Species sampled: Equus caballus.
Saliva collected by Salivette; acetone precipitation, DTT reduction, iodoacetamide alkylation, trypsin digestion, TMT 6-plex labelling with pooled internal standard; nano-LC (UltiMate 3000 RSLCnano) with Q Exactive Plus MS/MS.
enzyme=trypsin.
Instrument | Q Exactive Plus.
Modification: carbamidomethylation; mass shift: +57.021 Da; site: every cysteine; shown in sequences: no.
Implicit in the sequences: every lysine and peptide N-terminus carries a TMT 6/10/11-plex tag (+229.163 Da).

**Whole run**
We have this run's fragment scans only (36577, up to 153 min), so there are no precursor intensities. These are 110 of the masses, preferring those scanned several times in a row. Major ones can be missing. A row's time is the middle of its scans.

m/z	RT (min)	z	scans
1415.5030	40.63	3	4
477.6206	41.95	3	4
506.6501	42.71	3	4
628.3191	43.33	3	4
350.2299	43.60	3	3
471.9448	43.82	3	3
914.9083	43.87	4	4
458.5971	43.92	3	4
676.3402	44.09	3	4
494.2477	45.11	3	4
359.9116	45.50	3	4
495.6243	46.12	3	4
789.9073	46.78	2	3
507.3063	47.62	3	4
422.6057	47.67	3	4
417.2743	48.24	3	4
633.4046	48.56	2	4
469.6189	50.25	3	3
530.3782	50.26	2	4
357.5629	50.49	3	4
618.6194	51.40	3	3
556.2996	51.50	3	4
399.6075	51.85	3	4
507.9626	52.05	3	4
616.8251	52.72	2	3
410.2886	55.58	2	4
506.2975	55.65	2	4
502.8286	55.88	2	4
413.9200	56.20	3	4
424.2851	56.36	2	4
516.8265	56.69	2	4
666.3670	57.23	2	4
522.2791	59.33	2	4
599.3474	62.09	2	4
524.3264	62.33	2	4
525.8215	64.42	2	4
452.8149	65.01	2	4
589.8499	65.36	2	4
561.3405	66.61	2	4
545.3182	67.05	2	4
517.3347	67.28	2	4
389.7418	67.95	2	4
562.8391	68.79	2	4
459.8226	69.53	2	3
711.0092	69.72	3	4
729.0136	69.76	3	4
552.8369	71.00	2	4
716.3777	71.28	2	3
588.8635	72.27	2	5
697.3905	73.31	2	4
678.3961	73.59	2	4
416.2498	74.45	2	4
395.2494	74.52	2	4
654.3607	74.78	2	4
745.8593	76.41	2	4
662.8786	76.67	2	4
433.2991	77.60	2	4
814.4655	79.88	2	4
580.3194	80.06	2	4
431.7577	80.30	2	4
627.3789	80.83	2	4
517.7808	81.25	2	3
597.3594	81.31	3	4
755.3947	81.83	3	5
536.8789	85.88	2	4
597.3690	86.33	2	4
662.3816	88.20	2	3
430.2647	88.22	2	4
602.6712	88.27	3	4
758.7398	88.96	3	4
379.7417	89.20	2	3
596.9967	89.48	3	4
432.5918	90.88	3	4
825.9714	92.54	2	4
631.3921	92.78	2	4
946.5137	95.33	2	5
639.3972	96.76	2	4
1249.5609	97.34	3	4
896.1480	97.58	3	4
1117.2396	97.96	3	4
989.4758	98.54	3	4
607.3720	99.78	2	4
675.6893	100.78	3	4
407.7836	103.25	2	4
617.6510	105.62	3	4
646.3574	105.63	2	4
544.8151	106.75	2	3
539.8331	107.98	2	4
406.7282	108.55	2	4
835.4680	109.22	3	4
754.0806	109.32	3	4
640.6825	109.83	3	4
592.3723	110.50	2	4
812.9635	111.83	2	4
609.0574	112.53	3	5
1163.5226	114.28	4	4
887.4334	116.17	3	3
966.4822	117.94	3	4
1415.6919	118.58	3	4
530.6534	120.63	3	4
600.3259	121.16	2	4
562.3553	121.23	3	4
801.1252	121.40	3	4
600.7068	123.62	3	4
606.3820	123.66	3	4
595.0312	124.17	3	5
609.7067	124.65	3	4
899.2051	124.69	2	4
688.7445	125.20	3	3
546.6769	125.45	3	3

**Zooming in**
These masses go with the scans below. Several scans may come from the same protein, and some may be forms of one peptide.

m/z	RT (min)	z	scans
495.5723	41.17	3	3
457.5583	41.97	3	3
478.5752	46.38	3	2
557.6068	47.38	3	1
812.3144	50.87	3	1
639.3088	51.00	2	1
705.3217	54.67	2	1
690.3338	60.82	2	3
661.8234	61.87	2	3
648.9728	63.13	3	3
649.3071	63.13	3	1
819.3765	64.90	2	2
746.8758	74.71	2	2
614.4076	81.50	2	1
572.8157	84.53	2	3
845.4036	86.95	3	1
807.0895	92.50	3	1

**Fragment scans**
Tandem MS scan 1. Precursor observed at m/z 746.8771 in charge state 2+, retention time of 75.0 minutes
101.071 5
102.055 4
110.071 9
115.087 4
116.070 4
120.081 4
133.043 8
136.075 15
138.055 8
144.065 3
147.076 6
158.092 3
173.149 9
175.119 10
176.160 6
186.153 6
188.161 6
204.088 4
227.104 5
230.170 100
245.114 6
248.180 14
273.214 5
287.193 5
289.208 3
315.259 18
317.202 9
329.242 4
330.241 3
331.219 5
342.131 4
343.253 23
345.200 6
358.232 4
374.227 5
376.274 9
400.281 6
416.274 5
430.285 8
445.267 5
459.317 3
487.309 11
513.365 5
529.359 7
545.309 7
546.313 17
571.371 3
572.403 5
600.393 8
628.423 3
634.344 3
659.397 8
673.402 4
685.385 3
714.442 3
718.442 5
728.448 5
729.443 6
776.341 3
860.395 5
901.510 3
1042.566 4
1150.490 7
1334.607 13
Ion assignments:
mz,ion
175.12,y1 +R
1150.49,y9
343.25,b1 +I
400.28,b2 +G
513.37,b3 +I
673.40,b4 +C
901.51,b6 +VE
158.09,y1-NH3
315.26,a1
101.07,imm Q
102.06,imm E
133.04,imm C(cam)
Best candidate: IGICVEECQR (99%)

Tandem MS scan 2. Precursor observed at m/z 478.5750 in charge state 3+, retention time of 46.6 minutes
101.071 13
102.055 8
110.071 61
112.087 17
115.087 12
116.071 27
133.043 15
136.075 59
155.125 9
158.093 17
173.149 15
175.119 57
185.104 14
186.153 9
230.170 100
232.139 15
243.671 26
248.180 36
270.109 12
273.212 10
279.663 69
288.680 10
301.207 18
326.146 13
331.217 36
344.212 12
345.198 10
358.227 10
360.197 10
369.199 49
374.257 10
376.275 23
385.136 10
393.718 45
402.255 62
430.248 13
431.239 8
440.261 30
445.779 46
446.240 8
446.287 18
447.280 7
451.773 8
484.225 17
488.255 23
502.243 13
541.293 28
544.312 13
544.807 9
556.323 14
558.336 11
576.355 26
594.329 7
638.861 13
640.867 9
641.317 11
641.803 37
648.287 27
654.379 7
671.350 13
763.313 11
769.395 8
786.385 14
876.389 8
Ion assignments:
mz,ion
175.12,y1 +R
360.20,y3 +GQ
431.24,y4 +A
488.26,y5 +G
648.29,y6 +C
763.31,y7 +D
876.39,y8 +L
279.66,b3^2+ +RGD
393.72,b5^2+ +LD
502.24,b7^2+ +CG
158.09,y1-NH3
541.29,b3-NH3
654.38,b4-NH3
769.40,b5-NH3
101.07,imm Q
112.09,imm R-NH3
133.04,imm C(cam)
230.17,tag ion
Best candidate: RGDLDCGAGQR (99%)

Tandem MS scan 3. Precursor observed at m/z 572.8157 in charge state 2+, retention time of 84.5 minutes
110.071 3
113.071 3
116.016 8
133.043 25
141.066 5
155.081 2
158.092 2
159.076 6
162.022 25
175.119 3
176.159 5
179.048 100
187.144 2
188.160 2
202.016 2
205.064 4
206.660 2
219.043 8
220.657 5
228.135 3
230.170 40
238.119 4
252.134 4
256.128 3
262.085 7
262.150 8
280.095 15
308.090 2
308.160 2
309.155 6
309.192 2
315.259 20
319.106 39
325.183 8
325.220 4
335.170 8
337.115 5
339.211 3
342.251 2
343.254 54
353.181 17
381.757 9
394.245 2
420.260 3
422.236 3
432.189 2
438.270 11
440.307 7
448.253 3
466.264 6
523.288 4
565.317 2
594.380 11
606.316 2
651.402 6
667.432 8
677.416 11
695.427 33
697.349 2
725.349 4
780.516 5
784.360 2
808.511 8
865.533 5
Ion assignments:
mz,ion
179.05,y1 +C
280.10,y2 +T
337.12,y3 +G
343.25,b1 +L
440.31,b2 +P
594.38,b4 +PG
695.43,b5 +T
808.51,b6 +I
865.53,b7 +G
262.09,y2-H2O
319.11,y3-H2O
432.19,y4-H2O
784.36,y8-H2O
677.42,b5-H2O
315.26,a1
667.43,a5
780.52,a6
141.07,internal GT-H2O
155.08,internal PG
159.08,internal GT
238.12,internal PGT-H2O
252.13,internal PPG
256.13,internal PGT
353.18,internal PPGT
466.26,internal PPGTI
523.29,internal PPGTIG
133.04,imm C(cam)
230.17,tag ion
Best candidate: LPPGTIGTC (99%)

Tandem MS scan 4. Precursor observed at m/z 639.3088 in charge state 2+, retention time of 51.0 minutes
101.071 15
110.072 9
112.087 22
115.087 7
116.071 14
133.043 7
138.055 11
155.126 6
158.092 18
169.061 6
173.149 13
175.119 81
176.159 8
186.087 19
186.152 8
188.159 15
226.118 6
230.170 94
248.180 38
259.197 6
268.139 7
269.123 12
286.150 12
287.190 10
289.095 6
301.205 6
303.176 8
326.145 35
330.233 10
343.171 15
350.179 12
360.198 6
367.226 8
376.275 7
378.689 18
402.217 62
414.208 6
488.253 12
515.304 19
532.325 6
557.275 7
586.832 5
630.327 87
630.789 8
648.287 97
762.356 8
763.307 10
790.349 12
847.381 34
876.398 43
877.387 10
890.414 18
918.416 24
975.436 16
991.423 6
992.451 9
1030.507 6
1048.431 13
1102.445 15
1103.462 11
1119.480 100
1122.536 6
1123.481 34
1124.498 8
Relative to scan 2, this peptide measures about 156.10 Da lighter. The peaks in common include scan 2's y1, y3, y5, y6, y7 and y8.
Ion assignments:
mz,ion
175.12,y1 +R
303.18,y2 +Q
360.20,y3 +G
488.25,y5 +GA
648.29,y6 +C
763.31,y7 +D
876.40,y8 +L
991.42,y9 +D
287.19,b1 +G
402.22,b2 +D
515.30,b3 +L
630.33,b4 +D
847.38,b6 +CG
918.42,b7 +A
975.44,b8 +G
158.09,y1-NH3
286.15,y2-NH3
343.17,y3-NH3
414.21,y4-NH3
259.20,a1
630.79,parent-NH3^2+
186.09,internal GQ
289.10,internal CGA
101.07,imm Q
112.09,imm R-NH3
133.04,imm C(cam)
230.17,tag ion
Best candidate: GDLDCGAGQR (99%)

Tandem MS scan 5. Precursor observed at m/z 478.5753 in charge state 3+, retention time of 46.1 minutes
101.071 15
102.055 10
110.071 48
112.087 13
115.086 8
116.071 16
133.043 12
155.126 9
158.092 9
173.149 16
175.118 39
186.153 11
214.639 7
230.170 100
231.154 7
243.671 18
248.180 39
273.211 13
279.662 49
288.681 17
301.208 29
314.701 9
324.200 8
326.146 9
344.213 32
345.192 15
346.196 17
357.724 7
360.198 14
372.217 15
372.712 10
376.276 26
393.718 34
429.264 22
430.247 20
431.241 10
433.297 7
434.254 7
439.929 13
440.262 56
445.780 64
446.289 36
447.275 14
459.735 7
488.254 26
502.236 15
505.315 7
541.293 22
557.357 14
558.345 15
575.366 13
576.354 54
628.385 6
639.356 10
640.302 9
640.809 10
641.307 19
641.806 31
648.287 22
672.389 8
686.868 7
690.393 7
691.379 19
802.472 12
The same precursor as scan 2. The peaks in common include scan 2's b3^2+, b5^2+, y1, y3, y5 and y6.
Ion assignments:
mz,ion
175.12,y1 +R
360.20,y3 +GQ
488.25,y5 +GA
648.29,y6 +C
279.66,b3^2+ +RGD
393.72,b5^2+ +LD
158.09,y1-NH3
541.29,b3-NH3
101.07,imm Q
112.09,imm R-NH3
133.04,imm C(cam)
230.17,tag ion
Best candidate: RGDLDCGAGQR (99%)

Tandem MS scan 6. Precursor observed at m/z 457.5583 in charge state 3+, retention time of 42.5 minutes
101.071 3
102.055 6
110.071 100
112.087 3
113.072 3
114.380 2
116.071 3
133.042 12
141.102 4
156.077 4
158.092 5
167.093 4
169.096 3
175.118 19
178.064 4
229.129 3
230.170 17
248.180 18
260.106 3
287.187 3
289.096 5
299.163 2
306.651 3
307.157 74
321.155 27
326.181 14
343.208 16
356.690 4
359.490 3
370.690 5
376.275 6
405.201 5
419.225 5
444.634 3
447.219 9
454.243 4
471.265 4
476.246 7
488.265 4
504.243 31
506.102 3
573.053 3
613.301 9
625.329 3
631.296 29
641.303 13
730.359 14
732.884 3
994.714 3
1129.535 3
Ion assignments:
mz,ion
175.12,y1 +R
343.21,y3 +PA
471.27,y4 +Q
631.30,y5 +C
730.36,y6 +V
287.19,b1 +G
447.22,b2 +C
504.24,b3 +G
641.30,b4 +H
321.16,b4^2+
370.69,b5^2+ +V
158.09,y1-NH3
229.13,y2-NH3
326.18,y3-NH3
454.24,y4-NH3
419.23,a2
476.25,a3
141.10,internal PA-CO
169.10,internal PA
260.11,internal VC
289.10,internal CQ
101.07,imm Q
110.07,imm H
112.09,imm R-NH3
133.04,imm C(cam)
230.17,tag ion
Best candidate: GCGHVCQPAR (99%)

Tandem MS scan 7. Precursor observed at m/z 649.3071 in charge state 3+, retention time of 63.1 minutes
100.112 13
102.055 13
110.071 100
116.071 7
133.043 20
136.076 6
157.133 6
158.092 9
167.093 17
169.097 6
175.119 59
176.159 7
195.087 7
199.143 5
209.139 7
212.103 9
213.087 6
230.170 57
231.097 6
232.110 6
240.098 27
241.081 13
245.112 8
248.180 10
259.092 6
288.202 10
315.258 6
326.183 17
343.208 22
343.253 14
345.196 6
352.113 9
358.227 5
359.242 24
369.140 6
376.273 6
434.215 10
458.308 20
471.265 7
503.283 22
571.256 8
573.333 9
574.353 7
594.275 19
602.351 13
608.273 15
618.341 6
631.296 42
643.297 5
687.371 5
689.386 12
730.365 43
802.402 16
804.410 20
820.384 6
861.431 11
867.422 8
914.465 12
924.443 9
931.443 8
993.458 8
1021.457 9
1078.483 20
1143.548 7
Ion assignments:
mz,ion
175.12,y1 +R
343.21,y3 +PA
471.27,y4 +Q
631.30,y5 +C
730.37,y6 +V
867.42,y7 +H
434.22,y7^2+
924.44,y8 +G
571.26,y10^2+ +GC
343.25,b1 +L
503.28,b2 +C
602.35,b3 +V
689.39,b4 +S
804.41,b5 +N[Deamidated]
861.43,b6 +G
1021.46,b7 +C
1078.48,b8 +G
608.27,b9^2+ +H
158.09,y1-NH3
326.18,y3-NH3
315.26,a1
574.35,a3
643.30,parent-NH3^3+
167.09,internal GH-CO
169.10,internal PA
195.09,internal GH
110.07,imm H
133.04,imm C(cam)
230.17,tag ion
Best candidate: LCVSN[Deamidated]GCGHVCQPAR picked at isotope +1 (90%)

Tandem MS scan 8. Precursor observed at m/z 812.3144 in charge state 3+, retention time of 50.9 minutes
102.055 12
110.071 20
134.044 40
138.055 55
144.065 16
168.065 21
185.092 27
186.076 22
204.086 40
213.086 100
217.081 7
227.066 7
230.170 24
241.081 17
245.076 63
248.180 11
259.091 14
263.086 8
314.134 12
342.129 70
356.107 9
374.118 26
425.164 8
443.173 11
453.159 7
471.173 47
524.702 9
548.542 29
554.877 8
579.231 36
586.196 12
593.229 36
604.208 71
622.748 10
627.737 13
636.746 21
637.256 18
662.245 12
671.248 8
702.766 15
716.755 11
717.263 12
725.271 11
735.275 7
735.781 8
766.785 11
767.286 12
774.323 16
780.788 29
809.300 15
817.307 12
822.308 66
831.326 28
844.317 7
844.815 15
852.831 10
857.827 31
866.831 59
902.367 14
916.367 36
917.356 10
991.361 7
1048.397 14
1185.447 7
Ion assignments:
mz,ion
134.04,y1 +D
263.09,y2 +E
604.21,y5 +PDE
637.26,b3 +CCS
774.32,b4 +H
991.36,b6 +GC
1048.40,b7 +G
524.70,b7^2+
1185.45,b8 +H
593.23,b8^2+
636.75,b9^2+ +S
716.76,b10^2+ +C
780.79,b11^2+ +Q
831.33,b12^2+ +T
866.83,b13^2+ +A
916.37,b14^2+ +V
245.08,y2-H2O
374.12,y3-H2O
586.20,y5-H2O
627.74,b9-H2O^2+
822.31,b12-H2O^2+
857.83,b13-H2O^2+
185.09,internal PD-CO
213.09,internal PD
241.08,internal EE-H2O
259.09,internal EE
342.13,internal PDE
471.17,internal PDEE
102.06,imm E
110.07,imm H
230.17,tag ion
Best candidate: CCSHGCGHSCQTAVPDEED (99%)

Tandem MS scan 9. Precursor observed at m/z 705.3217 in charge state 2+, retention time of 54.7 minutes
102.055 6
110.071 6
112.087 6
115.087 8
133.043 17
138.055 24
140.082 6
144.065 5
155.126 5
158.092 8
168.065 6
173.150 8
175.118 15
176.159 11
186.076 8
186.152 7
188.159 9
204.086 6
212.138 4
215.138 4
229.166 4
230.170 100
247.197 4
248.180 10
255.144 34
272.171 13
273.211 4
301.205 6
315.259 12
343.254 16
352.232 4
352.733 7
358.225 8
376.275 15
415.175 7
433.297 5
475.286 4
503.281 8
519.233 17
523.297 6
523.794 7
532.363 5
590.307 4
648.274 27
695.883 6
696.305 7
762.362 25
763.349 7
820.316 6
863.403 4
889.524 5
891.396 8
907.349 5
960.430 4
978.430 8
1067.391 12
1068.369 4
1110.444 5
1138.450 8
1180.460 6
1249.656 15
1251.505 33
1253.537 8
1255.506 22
Ion assignments:
mz,ion
175.12,y1 +R
272.17,y2 +P
519.23,y4 +SC
648.27,y5 +E
820.32,y7 +GD
907.35,y8 +S
1067.39,y9 +C
343.25,b1 +L
503.28,b2 +C
590.31,b3 +S
762.36,b5 +GD
891.40,b6 +E
978.43,b7 +S
1138.45,b8 +C
158.09,y1-NH3
255.14,y2-NH3
415.18,y3-NH3
960.43,b7-H2O
315.26,a1
475.29,a2
863.40,a6
696.31,parent-H2O^2+
102.06,imm E
112.09,imm R-NH3
133.04,imm C(cam)
230.17,tag ion
Best candidate: LCSGDESCPR (99%)

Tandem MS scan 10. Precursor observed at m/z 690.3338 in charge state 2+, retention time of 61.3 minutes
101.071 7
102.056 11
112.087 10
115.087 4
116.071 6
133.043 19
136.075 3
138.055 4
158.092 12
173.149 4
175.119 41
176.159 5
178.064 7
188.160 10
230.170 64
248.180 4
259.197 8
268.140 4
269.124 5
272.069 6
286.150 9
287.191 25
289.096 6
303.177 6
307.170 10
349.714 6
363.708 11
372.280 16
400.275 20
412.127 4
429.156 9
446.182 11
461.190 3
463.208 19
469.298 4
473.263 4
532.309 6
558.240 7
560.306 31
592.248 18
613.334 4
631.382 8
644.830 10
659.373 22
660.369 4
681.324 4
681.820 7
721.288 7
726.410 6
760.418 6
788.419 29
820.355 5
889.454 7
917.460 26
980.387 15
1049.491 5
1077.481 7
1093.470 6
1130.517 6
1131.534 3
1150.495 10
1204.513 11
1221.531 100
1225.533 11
Against scan 1, the neutral mass is about 113.09 Da lighter. The peaks in common include that scan's y1. Moved by the same mass: that scan's b2 to 287.19 (b1 here), b3 to 400.28 (b2 here), b4 to 560.31 (b3 here), b6 to 788.42 (b5 here).
Ion assignments:
mz,ion
175.12,y1 +R
303.18,y2 +Q
463.21,y3 +C
592.25,y4 +E
721.29,y5 +E
820.36,y6 +V
980.39,y7 +C
1093.47,y8 +I
287.19,b1 +G
400.28,b2 +I
560.31,b3 +C
659.37,b4 +V
788.42,b5 +E
917.46,b6 +E
1077.48,b7 +C
158.09,y1-NH3
286.15,y2-NH3
446.18,y3-NH3
259.20,a1
372.28,a2
532.31,a3
631.38,a4
760.42,a5
1049.49,a7
681.32,parent-H2O^2+
681.82,parent-NH3^2+
289.10,internal CQ
101.07,imm Q
102.06,imm E
112.09,imm R-NH3
133.04,imm C(cam)
230.17,tag ion
Best candidate: GICVEECQR (99%)

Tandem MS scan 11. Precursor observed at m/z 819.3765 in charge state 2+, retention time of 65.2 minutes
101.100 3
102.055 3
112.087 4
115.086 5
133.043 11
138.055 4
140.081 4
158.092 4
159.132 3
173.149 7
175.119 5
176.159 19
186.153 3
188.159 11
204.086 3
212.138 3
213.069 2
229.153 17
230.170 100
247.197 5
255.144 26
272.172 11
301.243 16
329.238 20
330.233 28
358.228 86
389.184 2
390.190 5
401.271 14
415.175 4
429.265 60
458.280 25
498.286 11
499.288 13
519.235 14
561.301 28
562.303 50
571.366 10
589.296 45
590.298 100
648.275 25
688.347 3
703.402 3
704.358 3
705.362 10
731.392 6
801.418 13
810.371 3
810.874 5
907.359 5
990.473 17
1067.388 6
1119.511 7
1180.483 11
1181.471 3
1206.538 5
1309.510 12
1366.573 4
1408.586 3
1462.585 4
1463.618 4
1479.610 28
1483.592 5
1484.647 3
Against scan 9, this peptide measures about 228.11 Da heavier. Recurring here: scan 9's y1, y2, y4, y5, y8 and y9. Moved by the same mass: that scan's b1 to 571.37 (b3 here), b2 to 731.39 (b4 here), b5 to 990.47 (b7 here), b6 to 1119.51 (b8 here), b7 to 1206.54 (b9 here).
Ion assignments:
mz,ion
175.12,y1 +R
272.17,y2 +P
519.24,y4 +SC
648.28,y5 +E
907.36,y8 +SGD
1067.39,y9 +C
1180.48,y10 +L
1309.51,y11 +E
329.24,b1 +V
458.28,b2 +E
571.37,b3 +L
731.39,b4 +C
990.47,b7 +SGD
1119.51,b8 +E
1206.54,b9 +S
1366.57,b10 +C
1463.62,b11 +P
158.09,y1-NH3
255.14,y2-NH3
415.18,y3-NH3
301.24,a1
703.40,a4
810.37,parent-H2O^2+
810.87,parent-NH3^2+
102.06,imm E
112.09,imm R-NH3
133.04,imm C(cam)
230.17,tag ion
Best candidate: VELCSGDESCPR (99%)

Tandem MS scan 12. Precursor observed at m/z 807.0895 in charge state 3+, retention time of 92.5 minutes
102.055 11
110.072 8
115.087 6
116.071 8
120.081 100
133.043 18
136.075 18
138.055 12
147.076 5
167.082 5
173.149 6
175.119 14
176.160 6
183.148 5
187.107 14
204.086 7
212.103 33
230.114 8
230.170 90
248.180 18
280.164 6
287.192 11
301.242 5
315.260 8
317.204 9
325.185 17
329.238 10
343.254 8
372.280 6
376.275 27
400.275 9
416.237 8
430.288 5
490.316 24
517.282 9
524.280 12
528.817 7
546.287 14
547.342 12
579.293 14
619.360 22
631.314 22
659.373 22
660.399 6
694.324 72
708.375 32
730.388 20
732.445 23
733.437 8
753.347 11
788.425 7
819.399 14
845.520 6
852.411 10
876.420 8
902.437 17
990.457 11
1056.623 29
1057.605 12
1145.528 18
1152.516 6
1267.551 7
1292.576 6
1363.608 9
Ion assignments:
mz,ion
376.28,y1 +K
490.32,y2 +N
619.36,y3 +E
732.45,y4 +L
845.52,y5 +I
1056.62,y7 +PN
528.82,y7^2+
416.24,b2 +DA
517.28,b3 +T
631.31,b4 +N
730.39,b5 +V
902.44,b7 +GD
1145.53,b10 +EGG
1292.58,b11 +F
1363.61,b12 +A
317.20,a1
325.19,internal PNI
102.06,imm E
120.08,imm F
230.17,tag ion
Best candidate: DATNVGDEGGFAPNILENK (99%)

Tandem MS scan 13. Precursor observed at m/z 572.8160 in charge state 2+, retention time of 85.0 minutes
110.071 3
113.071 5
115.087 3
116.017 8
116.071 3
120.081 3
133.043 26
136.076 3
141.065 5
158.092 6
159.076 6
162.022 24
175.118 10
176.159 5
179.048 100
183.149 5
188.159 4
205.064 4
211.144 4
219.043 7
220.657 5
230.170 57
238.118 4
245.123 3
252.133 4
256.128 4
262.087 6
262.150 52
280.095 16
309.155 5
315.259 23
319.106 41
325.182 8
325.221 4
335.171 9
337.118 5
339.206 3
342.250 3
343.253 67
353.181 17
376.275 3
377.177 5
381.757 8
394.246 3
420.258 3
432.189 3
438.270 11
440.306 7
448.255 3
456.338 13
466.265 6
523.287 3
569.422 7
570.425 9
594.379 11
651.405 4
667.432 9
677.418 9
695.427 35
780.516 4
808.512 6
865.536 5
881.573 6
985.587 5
Same precursor as scan 3. Shared peaks include scan 3's b2, b4, b5, b6, b7, y1, y2 and y3.
Ion assignments:
mz,ion
179.05,y1 +C
280.10,y2 +T
337.12,y3 +G
343.25,b1 +L
440.31,b2 +P
594.38,b4 +PG
695.43,b5 +T
808.51,b6 +I
865.54,b7 +G
262.09,y2-H2O
319.11,y3-H2O
432.19,y4-H2O
677.42,b5-H2O
315.26,a1
667.43,a5
780.52,a6
141.07,internal GT-H2O
159.08,internal GT
238.12,internal PGT-H2O
252.13,internal PPG
256.13,internal PGT
353.18,internal PPGT
466.27,internal PPGTI
523.29,internal PPGTIG
133.04,imm C(cam)
230.17,tag ion
Best candidate: LPPGTIGTC (99%)

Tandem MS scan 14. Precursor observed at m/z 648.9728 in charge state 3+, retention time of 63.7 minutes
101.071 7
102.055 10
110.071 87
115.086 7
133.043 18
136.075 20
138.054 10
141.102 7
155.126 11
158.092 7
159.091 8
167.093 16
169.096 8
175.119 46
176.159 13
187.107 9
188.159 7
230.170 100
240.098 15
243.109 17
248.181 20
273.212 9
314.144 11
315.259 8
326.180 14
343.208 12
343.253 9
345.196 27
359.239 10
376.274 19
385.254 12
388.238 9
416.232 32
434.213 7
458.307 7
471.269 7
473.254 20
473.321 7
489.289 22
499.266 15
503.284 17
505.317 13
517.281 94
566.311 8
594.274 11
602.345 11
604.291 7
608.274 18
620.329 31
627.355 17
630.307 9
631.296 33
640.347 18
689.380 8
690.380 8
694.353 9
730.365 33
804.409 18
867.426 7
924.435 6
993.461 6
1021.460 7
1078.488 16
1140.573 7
Relative to scan 6, this peptide measures about 574.24 Da heavier. Recurring here: scan 6's y1, y3, y4, y5 and y6. Shifted by that mass, divided by the ion's charge: scan 6's b2 to 1021.46 (b7 here), b3 to 1078.49 (b8 here), b4^2+ to 608.27 (b9^2+ here).
Ion assignments:
mz,ion
175.12,y1 +R
343.21,y3 +PA
471.27,y4 +Q
631.30,y5 +C
730.37,y6 +V
867.43,y7 +H
434.21,y7^2+
924.44,y8 +G
343.25,b1 +L
503.28,b2 +C
602.35,b3 +V
689.38,b4 +S
804.41,b5 +N[Deamidated]
1021.46,b7 +GC
1078.49,b8 +G
608.27,b9^2+ +H
158.09,y1-NH3
326.18,y3-NH3
315.26,a1
993.46,a7
101.07,imm Q
110.07,imm H
133.04,imm C(cam)
230.17,tag ion
Best candidate: LCVSN[Deamidated]GCGHVCQPAR (99%)

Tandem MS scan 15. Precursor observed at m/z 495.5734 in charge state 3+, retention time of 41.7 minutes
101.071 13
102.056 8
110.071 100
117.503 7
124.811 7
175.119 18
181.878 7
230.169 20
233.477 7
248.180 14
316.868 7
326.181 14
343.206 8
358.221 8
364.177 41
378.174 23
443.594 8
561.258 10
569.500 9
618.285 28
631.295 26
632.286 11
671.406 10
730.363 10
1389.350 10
Relative to scan 6, the neutral mass is about 114.05 Da heavier. The peaks in common include that scan's y1, y3, y5 and y6. Shifted by that mass, divided by the ion's charge: that scan's b2 to 561.26 (b3 here), b3 to 618.29 (b4 here), b4^2+ to 378.17 (b5^2+ here).
Ion assignments:
mz,ion
175.12,y1 +R
343.21,y3 +PA
631.30,y5 +CQ
730.36,y6 +V
561.26,b3 +NGC
618.29,b4 +G
378.17,b5^2+ +H
326.18,y3-NH3
101.07,imm Q
110.07,imm H
230.17,tag ion
Best candidate: NGCGHVCQPAR (99%)

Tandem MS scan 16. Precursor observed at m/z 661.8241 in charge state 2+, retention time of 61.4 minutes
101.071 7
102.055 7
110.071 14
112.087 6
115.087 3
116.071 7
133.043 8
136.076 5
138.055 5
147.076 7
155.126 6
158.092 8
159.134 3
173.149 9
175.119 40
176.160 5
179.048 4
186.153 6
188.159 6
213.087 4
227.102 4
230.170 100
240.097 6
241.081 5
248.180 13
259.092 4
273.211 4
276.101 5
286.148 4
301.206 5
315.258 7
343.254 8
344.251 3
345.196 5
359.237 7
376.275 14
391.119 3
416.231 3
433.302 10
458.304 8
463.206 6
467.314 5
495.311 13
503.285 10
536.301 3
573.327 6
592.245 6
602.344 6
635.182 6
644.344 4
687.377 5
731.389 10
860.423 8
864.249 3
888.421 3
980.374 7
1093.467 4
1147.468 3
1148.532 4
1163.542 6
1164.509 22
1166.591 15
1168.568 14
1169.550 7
Relative to scan 10, this peptide measures about 57.02 Da lighter. The peaks in common include scan 10's y1, y3, y4 and y7. Shifted by that mass: scan 10's b2 to 343.25 (b1 here), b3 to 503.29 (b2 here), b4 to 602.34 (b3 here), b5 to 731.39 (b4 here), b6 to 860.42 (b5 here).
Ion assignments:
mz,ion
175.12,y1 +R
463.21,y3 +CQ
592.25,y4 +E
980.37,y7 +CVE
343.25,b1 +I
503.29,b2 +C
602.34,b3 +V
731.39,b4 +E
860.42,b5 +E
1148.53,b7 +CQ
158.09,y1-NH3
286.15,y2-NH3
315.26,a1
101.07,imm Q
102.06,imm E
112.09,imm R-NH3
133.04,imm C(cam)
230.17,tag ion
Best candidate: ICVEECQR (98%)

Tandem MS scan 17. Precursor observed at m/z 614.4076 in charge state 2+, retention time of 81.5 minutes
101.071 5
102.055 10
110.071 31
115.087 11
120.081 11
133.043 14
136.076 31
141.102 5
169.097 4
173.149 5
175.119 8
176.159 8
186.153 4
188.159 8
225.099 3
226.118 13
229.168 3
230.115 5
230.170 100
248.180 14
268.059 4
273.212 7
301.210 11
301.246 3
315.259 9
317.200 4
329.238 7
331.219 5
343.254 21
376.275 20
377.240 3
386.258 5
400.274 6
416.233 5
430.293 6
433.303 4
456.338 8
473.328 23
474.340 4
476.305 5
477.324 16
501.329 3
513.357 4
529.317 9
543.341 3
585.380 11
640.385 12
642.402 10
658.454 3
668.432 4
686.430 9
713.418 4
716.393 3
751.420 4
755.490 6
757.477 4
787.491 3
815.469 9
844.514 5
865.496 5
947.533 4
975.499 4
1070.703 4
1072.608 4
Ion assignments:
mz,ion
376.28,y1 +K
473.33,y2 +P
343.25,b1 +L
456.34,b2 +I
585.38,b3 +E
642.40,b4 +G
755.49,b5 +L
315.26,a1
102.06,imm E
230.17,tag ion
Best candidate: LIEGLPK (55%) or AVEIIPK (15%)
Different peptides fit this precursor.

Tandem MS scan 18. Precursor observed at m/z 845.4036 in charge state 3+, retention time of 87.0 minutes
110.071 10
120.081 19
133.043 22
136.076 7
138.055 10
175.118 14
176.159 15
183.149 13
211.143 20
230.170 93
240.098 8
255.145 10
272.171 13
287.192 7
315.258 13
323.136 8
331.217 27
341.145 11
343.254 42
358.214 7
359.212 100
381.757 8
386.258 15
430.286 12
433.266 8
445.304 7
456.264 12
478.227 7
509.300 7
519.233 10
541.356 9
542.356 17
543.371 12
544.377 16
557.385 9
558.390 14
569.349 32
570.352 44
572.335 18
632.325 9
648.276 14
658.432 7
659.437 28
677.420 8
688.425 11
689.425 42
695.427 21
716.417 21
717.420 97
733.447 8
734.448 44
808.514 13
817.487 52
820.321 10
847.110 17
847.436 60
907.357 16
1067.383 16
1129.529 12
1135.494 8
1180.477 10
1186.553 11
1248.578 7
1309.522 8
Against scan 11, the neutral mass is about 896.45 Da heavier. Shared peaks include that scan's y1, y2, y4, y5, y8, y9, y10 and y11.
Ion assignments:
mz,ion
175.12,y1 +R
272.17,y2 +P
519.23,y4 +SC
648.28,y5 +E
820.32,y7 +GD
907.36,y8 +S
1067.38,y9 +C
1180.48,y10 +L
1309.52,y11 +E
343.25,b1 +L
695.43,b5
808.51,b6 +I
255.15,y2-NH3
677.42,b5-H2O
315.26,a1
133.04,imm C(cam)
230.17,tag ion
Best candidate: LPPGTIGTCVELCSGDESCPR (99%)

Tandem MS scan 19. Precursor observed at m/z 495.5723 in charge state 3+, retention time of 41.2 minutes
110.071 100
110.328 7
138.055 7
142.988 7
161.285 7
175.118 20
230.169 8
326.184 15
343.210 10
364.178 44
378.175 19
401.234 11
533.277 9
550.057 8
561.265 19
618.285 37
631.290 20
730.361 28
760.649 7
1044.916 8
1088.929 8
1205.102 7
The same precursor as scan 15. Recurring here: that scan's b3, b4, b5^2+, y1, y3, y5 and y6.
Ion assignments:
mz,ion
175.12,y1 +R
343.21,y3 +PA
631.29,y5 +CQ
730.36,y6 +V
401.23,b2 +NG
561.27,b3 +C
618.29,b4 +G
378.18,b5^2+ +H
326.18,y3-NH3
110.07,imm H
230.17,tag ion
Best candidate: NGCGHVCQPAR (99%)

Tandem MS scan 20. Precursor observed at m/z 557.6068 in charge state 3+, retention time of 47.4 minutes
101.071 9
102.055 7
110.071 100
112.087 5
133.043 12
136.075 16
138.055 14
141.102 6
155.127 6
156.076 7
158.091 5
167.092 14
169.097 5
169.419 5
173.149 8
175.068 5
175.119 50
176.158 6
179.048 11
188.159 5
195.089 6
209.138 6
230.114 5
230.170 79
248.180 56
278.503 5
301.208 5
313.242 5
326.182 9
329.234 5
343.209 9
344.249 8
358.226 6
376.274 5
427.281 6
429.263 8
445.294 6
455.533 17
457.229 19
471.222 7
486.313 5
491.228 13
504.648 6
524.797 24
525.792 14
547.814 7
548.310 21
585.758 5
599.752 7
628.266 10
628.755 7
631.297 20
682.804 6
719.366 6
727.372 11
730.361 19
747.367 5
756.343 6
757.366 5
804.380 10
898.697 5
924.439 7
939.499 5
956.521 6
Relative to scan 15, the neutral mass is about 186.10 Da heavier. Shared peaks include that scan's y1, y3, y5 and y6. Shifted by that mass, divided by the ion's charge: that scan's b3 to 747.37 (b5 here), b4 to 804.38 (b6 here), b5^2+ to 471.22 (b7^2+ here).
Ion assignments:
mz,ion
175.12,y1 +R
343.21,y3 +PA
631.30,y5 +CQ
730.36,y6 +V
924.44,y8 +GH
628.27,y11^2+ +NGC
329.23,b1 +V
747.37,b5
804.38,b6 +G
471.22,b7^2+ +H
158.09,y1-NH3
326.18,y3-NH3
719.37,a5
101.07,imm Q
110.07,imm H
112.09,imm R-NH3
133.04,imm C(cam)
230.17,tag ion
Best candidate: VSNGCGHVCQPAR (99%)

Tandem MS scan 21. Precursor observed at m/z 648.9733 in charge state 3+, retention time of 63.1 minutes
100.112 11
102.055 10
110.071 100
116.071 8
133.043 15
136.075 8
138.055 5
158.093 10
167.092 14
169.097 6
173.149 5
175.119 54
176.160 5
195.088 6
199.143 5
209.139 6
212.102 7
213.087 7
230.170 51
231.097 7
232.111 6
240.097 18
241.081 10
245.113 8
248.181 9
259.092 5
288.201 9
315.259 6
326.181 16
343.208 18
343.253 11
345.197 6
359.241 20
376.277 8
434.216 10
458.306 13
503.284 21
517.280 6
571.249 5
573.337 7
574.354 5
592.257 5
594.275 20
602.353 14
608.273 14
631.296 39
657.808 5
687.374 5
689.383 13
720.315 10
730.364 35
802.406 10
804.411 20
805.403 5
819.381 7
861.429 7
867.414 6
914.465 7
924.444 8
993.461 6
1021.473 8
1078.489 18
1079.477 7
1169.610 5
Same precursor as scan 14. Recurring here: that scan's b8, b9^2+, y1, y3, y5, y6, y7^2+ and y8.
Ion assignments:
mz,ion
175.12,y1 +R
343.21,y3 +PA
631.30,y5 +CQ
730.36,y6 +V
434.22,y7^2+ +H
924.44,y8 +G
571.25,y10^2+ +GC
343.25,b1 +L
503.28,b2 +C
602.35,b3 +V
689.38,b4 +S
804.41,b5 +N[Deamidated]
861.43,b6 +G
1078.49,b8 +CG
608.27,b9^2+ +H
657.81,b10^2+ +V
158.09,y1-NH3
326.18,y3-NH3
315.26,a1
574.35,a3
167.09,internal GH-CO
169.10,internal PA
195.09,internal GH
110.07,imm H
133.04,imm C(cam)
230.17,tag ion
Best candidate: LCVSN[Deamidated]GCGHVCQPAR (99%)

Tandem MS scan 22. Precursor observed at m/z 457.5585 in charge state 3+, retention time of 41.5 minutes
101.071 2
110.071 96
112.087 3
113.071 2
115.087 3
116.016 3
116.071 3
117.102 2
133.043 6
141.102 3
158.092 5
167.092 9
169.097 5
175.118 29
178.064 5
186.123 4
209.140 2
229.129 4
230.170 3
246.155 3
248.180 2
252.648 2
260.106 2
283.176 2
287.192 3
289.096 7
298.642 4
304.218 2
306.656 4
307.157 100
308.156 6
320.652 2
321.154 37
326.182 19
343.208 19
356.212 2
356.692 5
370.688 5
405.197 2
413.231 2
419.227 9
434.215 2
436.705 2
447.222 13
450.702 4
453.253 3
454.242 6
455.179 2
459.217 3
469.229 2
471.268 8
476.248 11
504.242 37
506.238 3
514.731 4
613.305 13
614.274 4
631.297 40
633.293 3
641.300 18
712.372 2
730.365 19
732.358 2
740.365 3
Same precursor as scan 6. Shared peaks include that scan's b4, b4^2+, b5^2+, y1, y3, y4, y5 and y6.
Ion assignments:
mz,ion
175.12,y1 +R
246.16,y2 +A
343.21,y3 +P
471.27,y4 +Q
631.30,y5 +C
730.37,y6 +V
434.22,y7^2+ +H
287.19,b1 +G
447.22,b2 +C
504.24,b3 +G
641.30,b4 +H
321.15,b4^2+
740.37,b5 +V
370.69,b5^2+
450.70,b6^2+ +C
514.73,b7^2+ +Q
158.09,y1-NH3
229.13,y2-NH3
326.18,y3-NH3
453.25,y4-H2O
454.24,y4-NH3
614.27,y5-NH3
419.23,a2
476.25,a3
613.31,a4
712.37,a5
141.10,internal PA-CO
169.10,internal PA
260.11,internal VC
289.10,internal CQ
101.07,imm Q
110.07,imm H
112.09,imm R-NH3
133.04,imm C(cam)
230.17,tag ion
Best candidate: GCGHVCQPAR (99%)

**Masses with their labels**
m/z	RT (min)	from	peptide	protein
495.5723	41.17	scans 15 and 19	NGCGHVCQPAR	WAP domain-containing protein (A0A3Q2KWM2)
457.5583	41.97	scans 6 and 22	GCGHVCQPAR	WAP domain-containing protein (A0A3Q2KWM2)
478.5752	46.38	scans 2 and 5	RGDLDCGAGQR	WAP domain-containing protein (A0A3Q2KWM2)
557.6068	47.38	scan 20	VSNGCGHVCQPAR	WAP domain-containing protein (A0A3Q2KWM2)
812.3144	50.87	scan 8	CCSHGCGHSCQTAVPDEED	WAP domain-containing protein (A0A3Q2KWM2)
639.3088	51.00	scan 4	GDLDCGAGQR	WAP domain-containing protein (A0A3Q2KWM2)
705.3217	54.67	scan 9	LCSGDESCPR	WAP domain-containing protein (A0A3Q2KWM2)
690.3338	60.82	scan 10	GICVEECQR	WAP domain-containing protein (A0A3Q2KWM2)
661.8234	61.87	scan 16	ICVEECQR	WAP domain-containing protein (A0A3Q2KWM2)
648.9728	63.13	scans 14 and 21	LCVSN[Deamidated]GCGHVCQPAR	WAP domain-containing protein (A0A3Q2KWM2)
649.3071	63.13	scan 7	LCVSN[Deamidated]GCGHVCQPAR picked at isotope +1	WAP domain-containing protein (A0A3Q2KWM2)
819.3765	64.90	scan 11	VELCSGDESCPR	WAP domain-containing protein (A0A3Q2KWM2)
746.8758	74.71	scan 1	IGICVEECQR	WAP domain-containing protein (A0A3Q2KWM2)
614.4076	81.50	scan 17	LIEGLPK (uncertain)	-
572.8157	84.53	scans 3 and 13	LPPGTIGTC	WAP domain-containing protein (A0A3Q2KWM2)
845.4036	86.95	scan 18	LPPGTIGTCVELCSGDESCPR	WAP domain-containing protein (A0A3Q2KWM2)
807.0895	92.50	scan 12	DATNVGDEGGFAPNILENK	ENO1

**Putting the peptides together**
- Scans 1, 2, 3, 4, 5, 6, 7, 8, 9, 10, 11, 13, 14, 15, 16, 18, 19, 20, 21 and 22: 14 peptides of WAP domain-containing protein (LOC102148710, A0A3Q2KWM2). These scans cover residues 40-50, 68-77, 86-100, 113-133 and 137-155 of its 162 residues.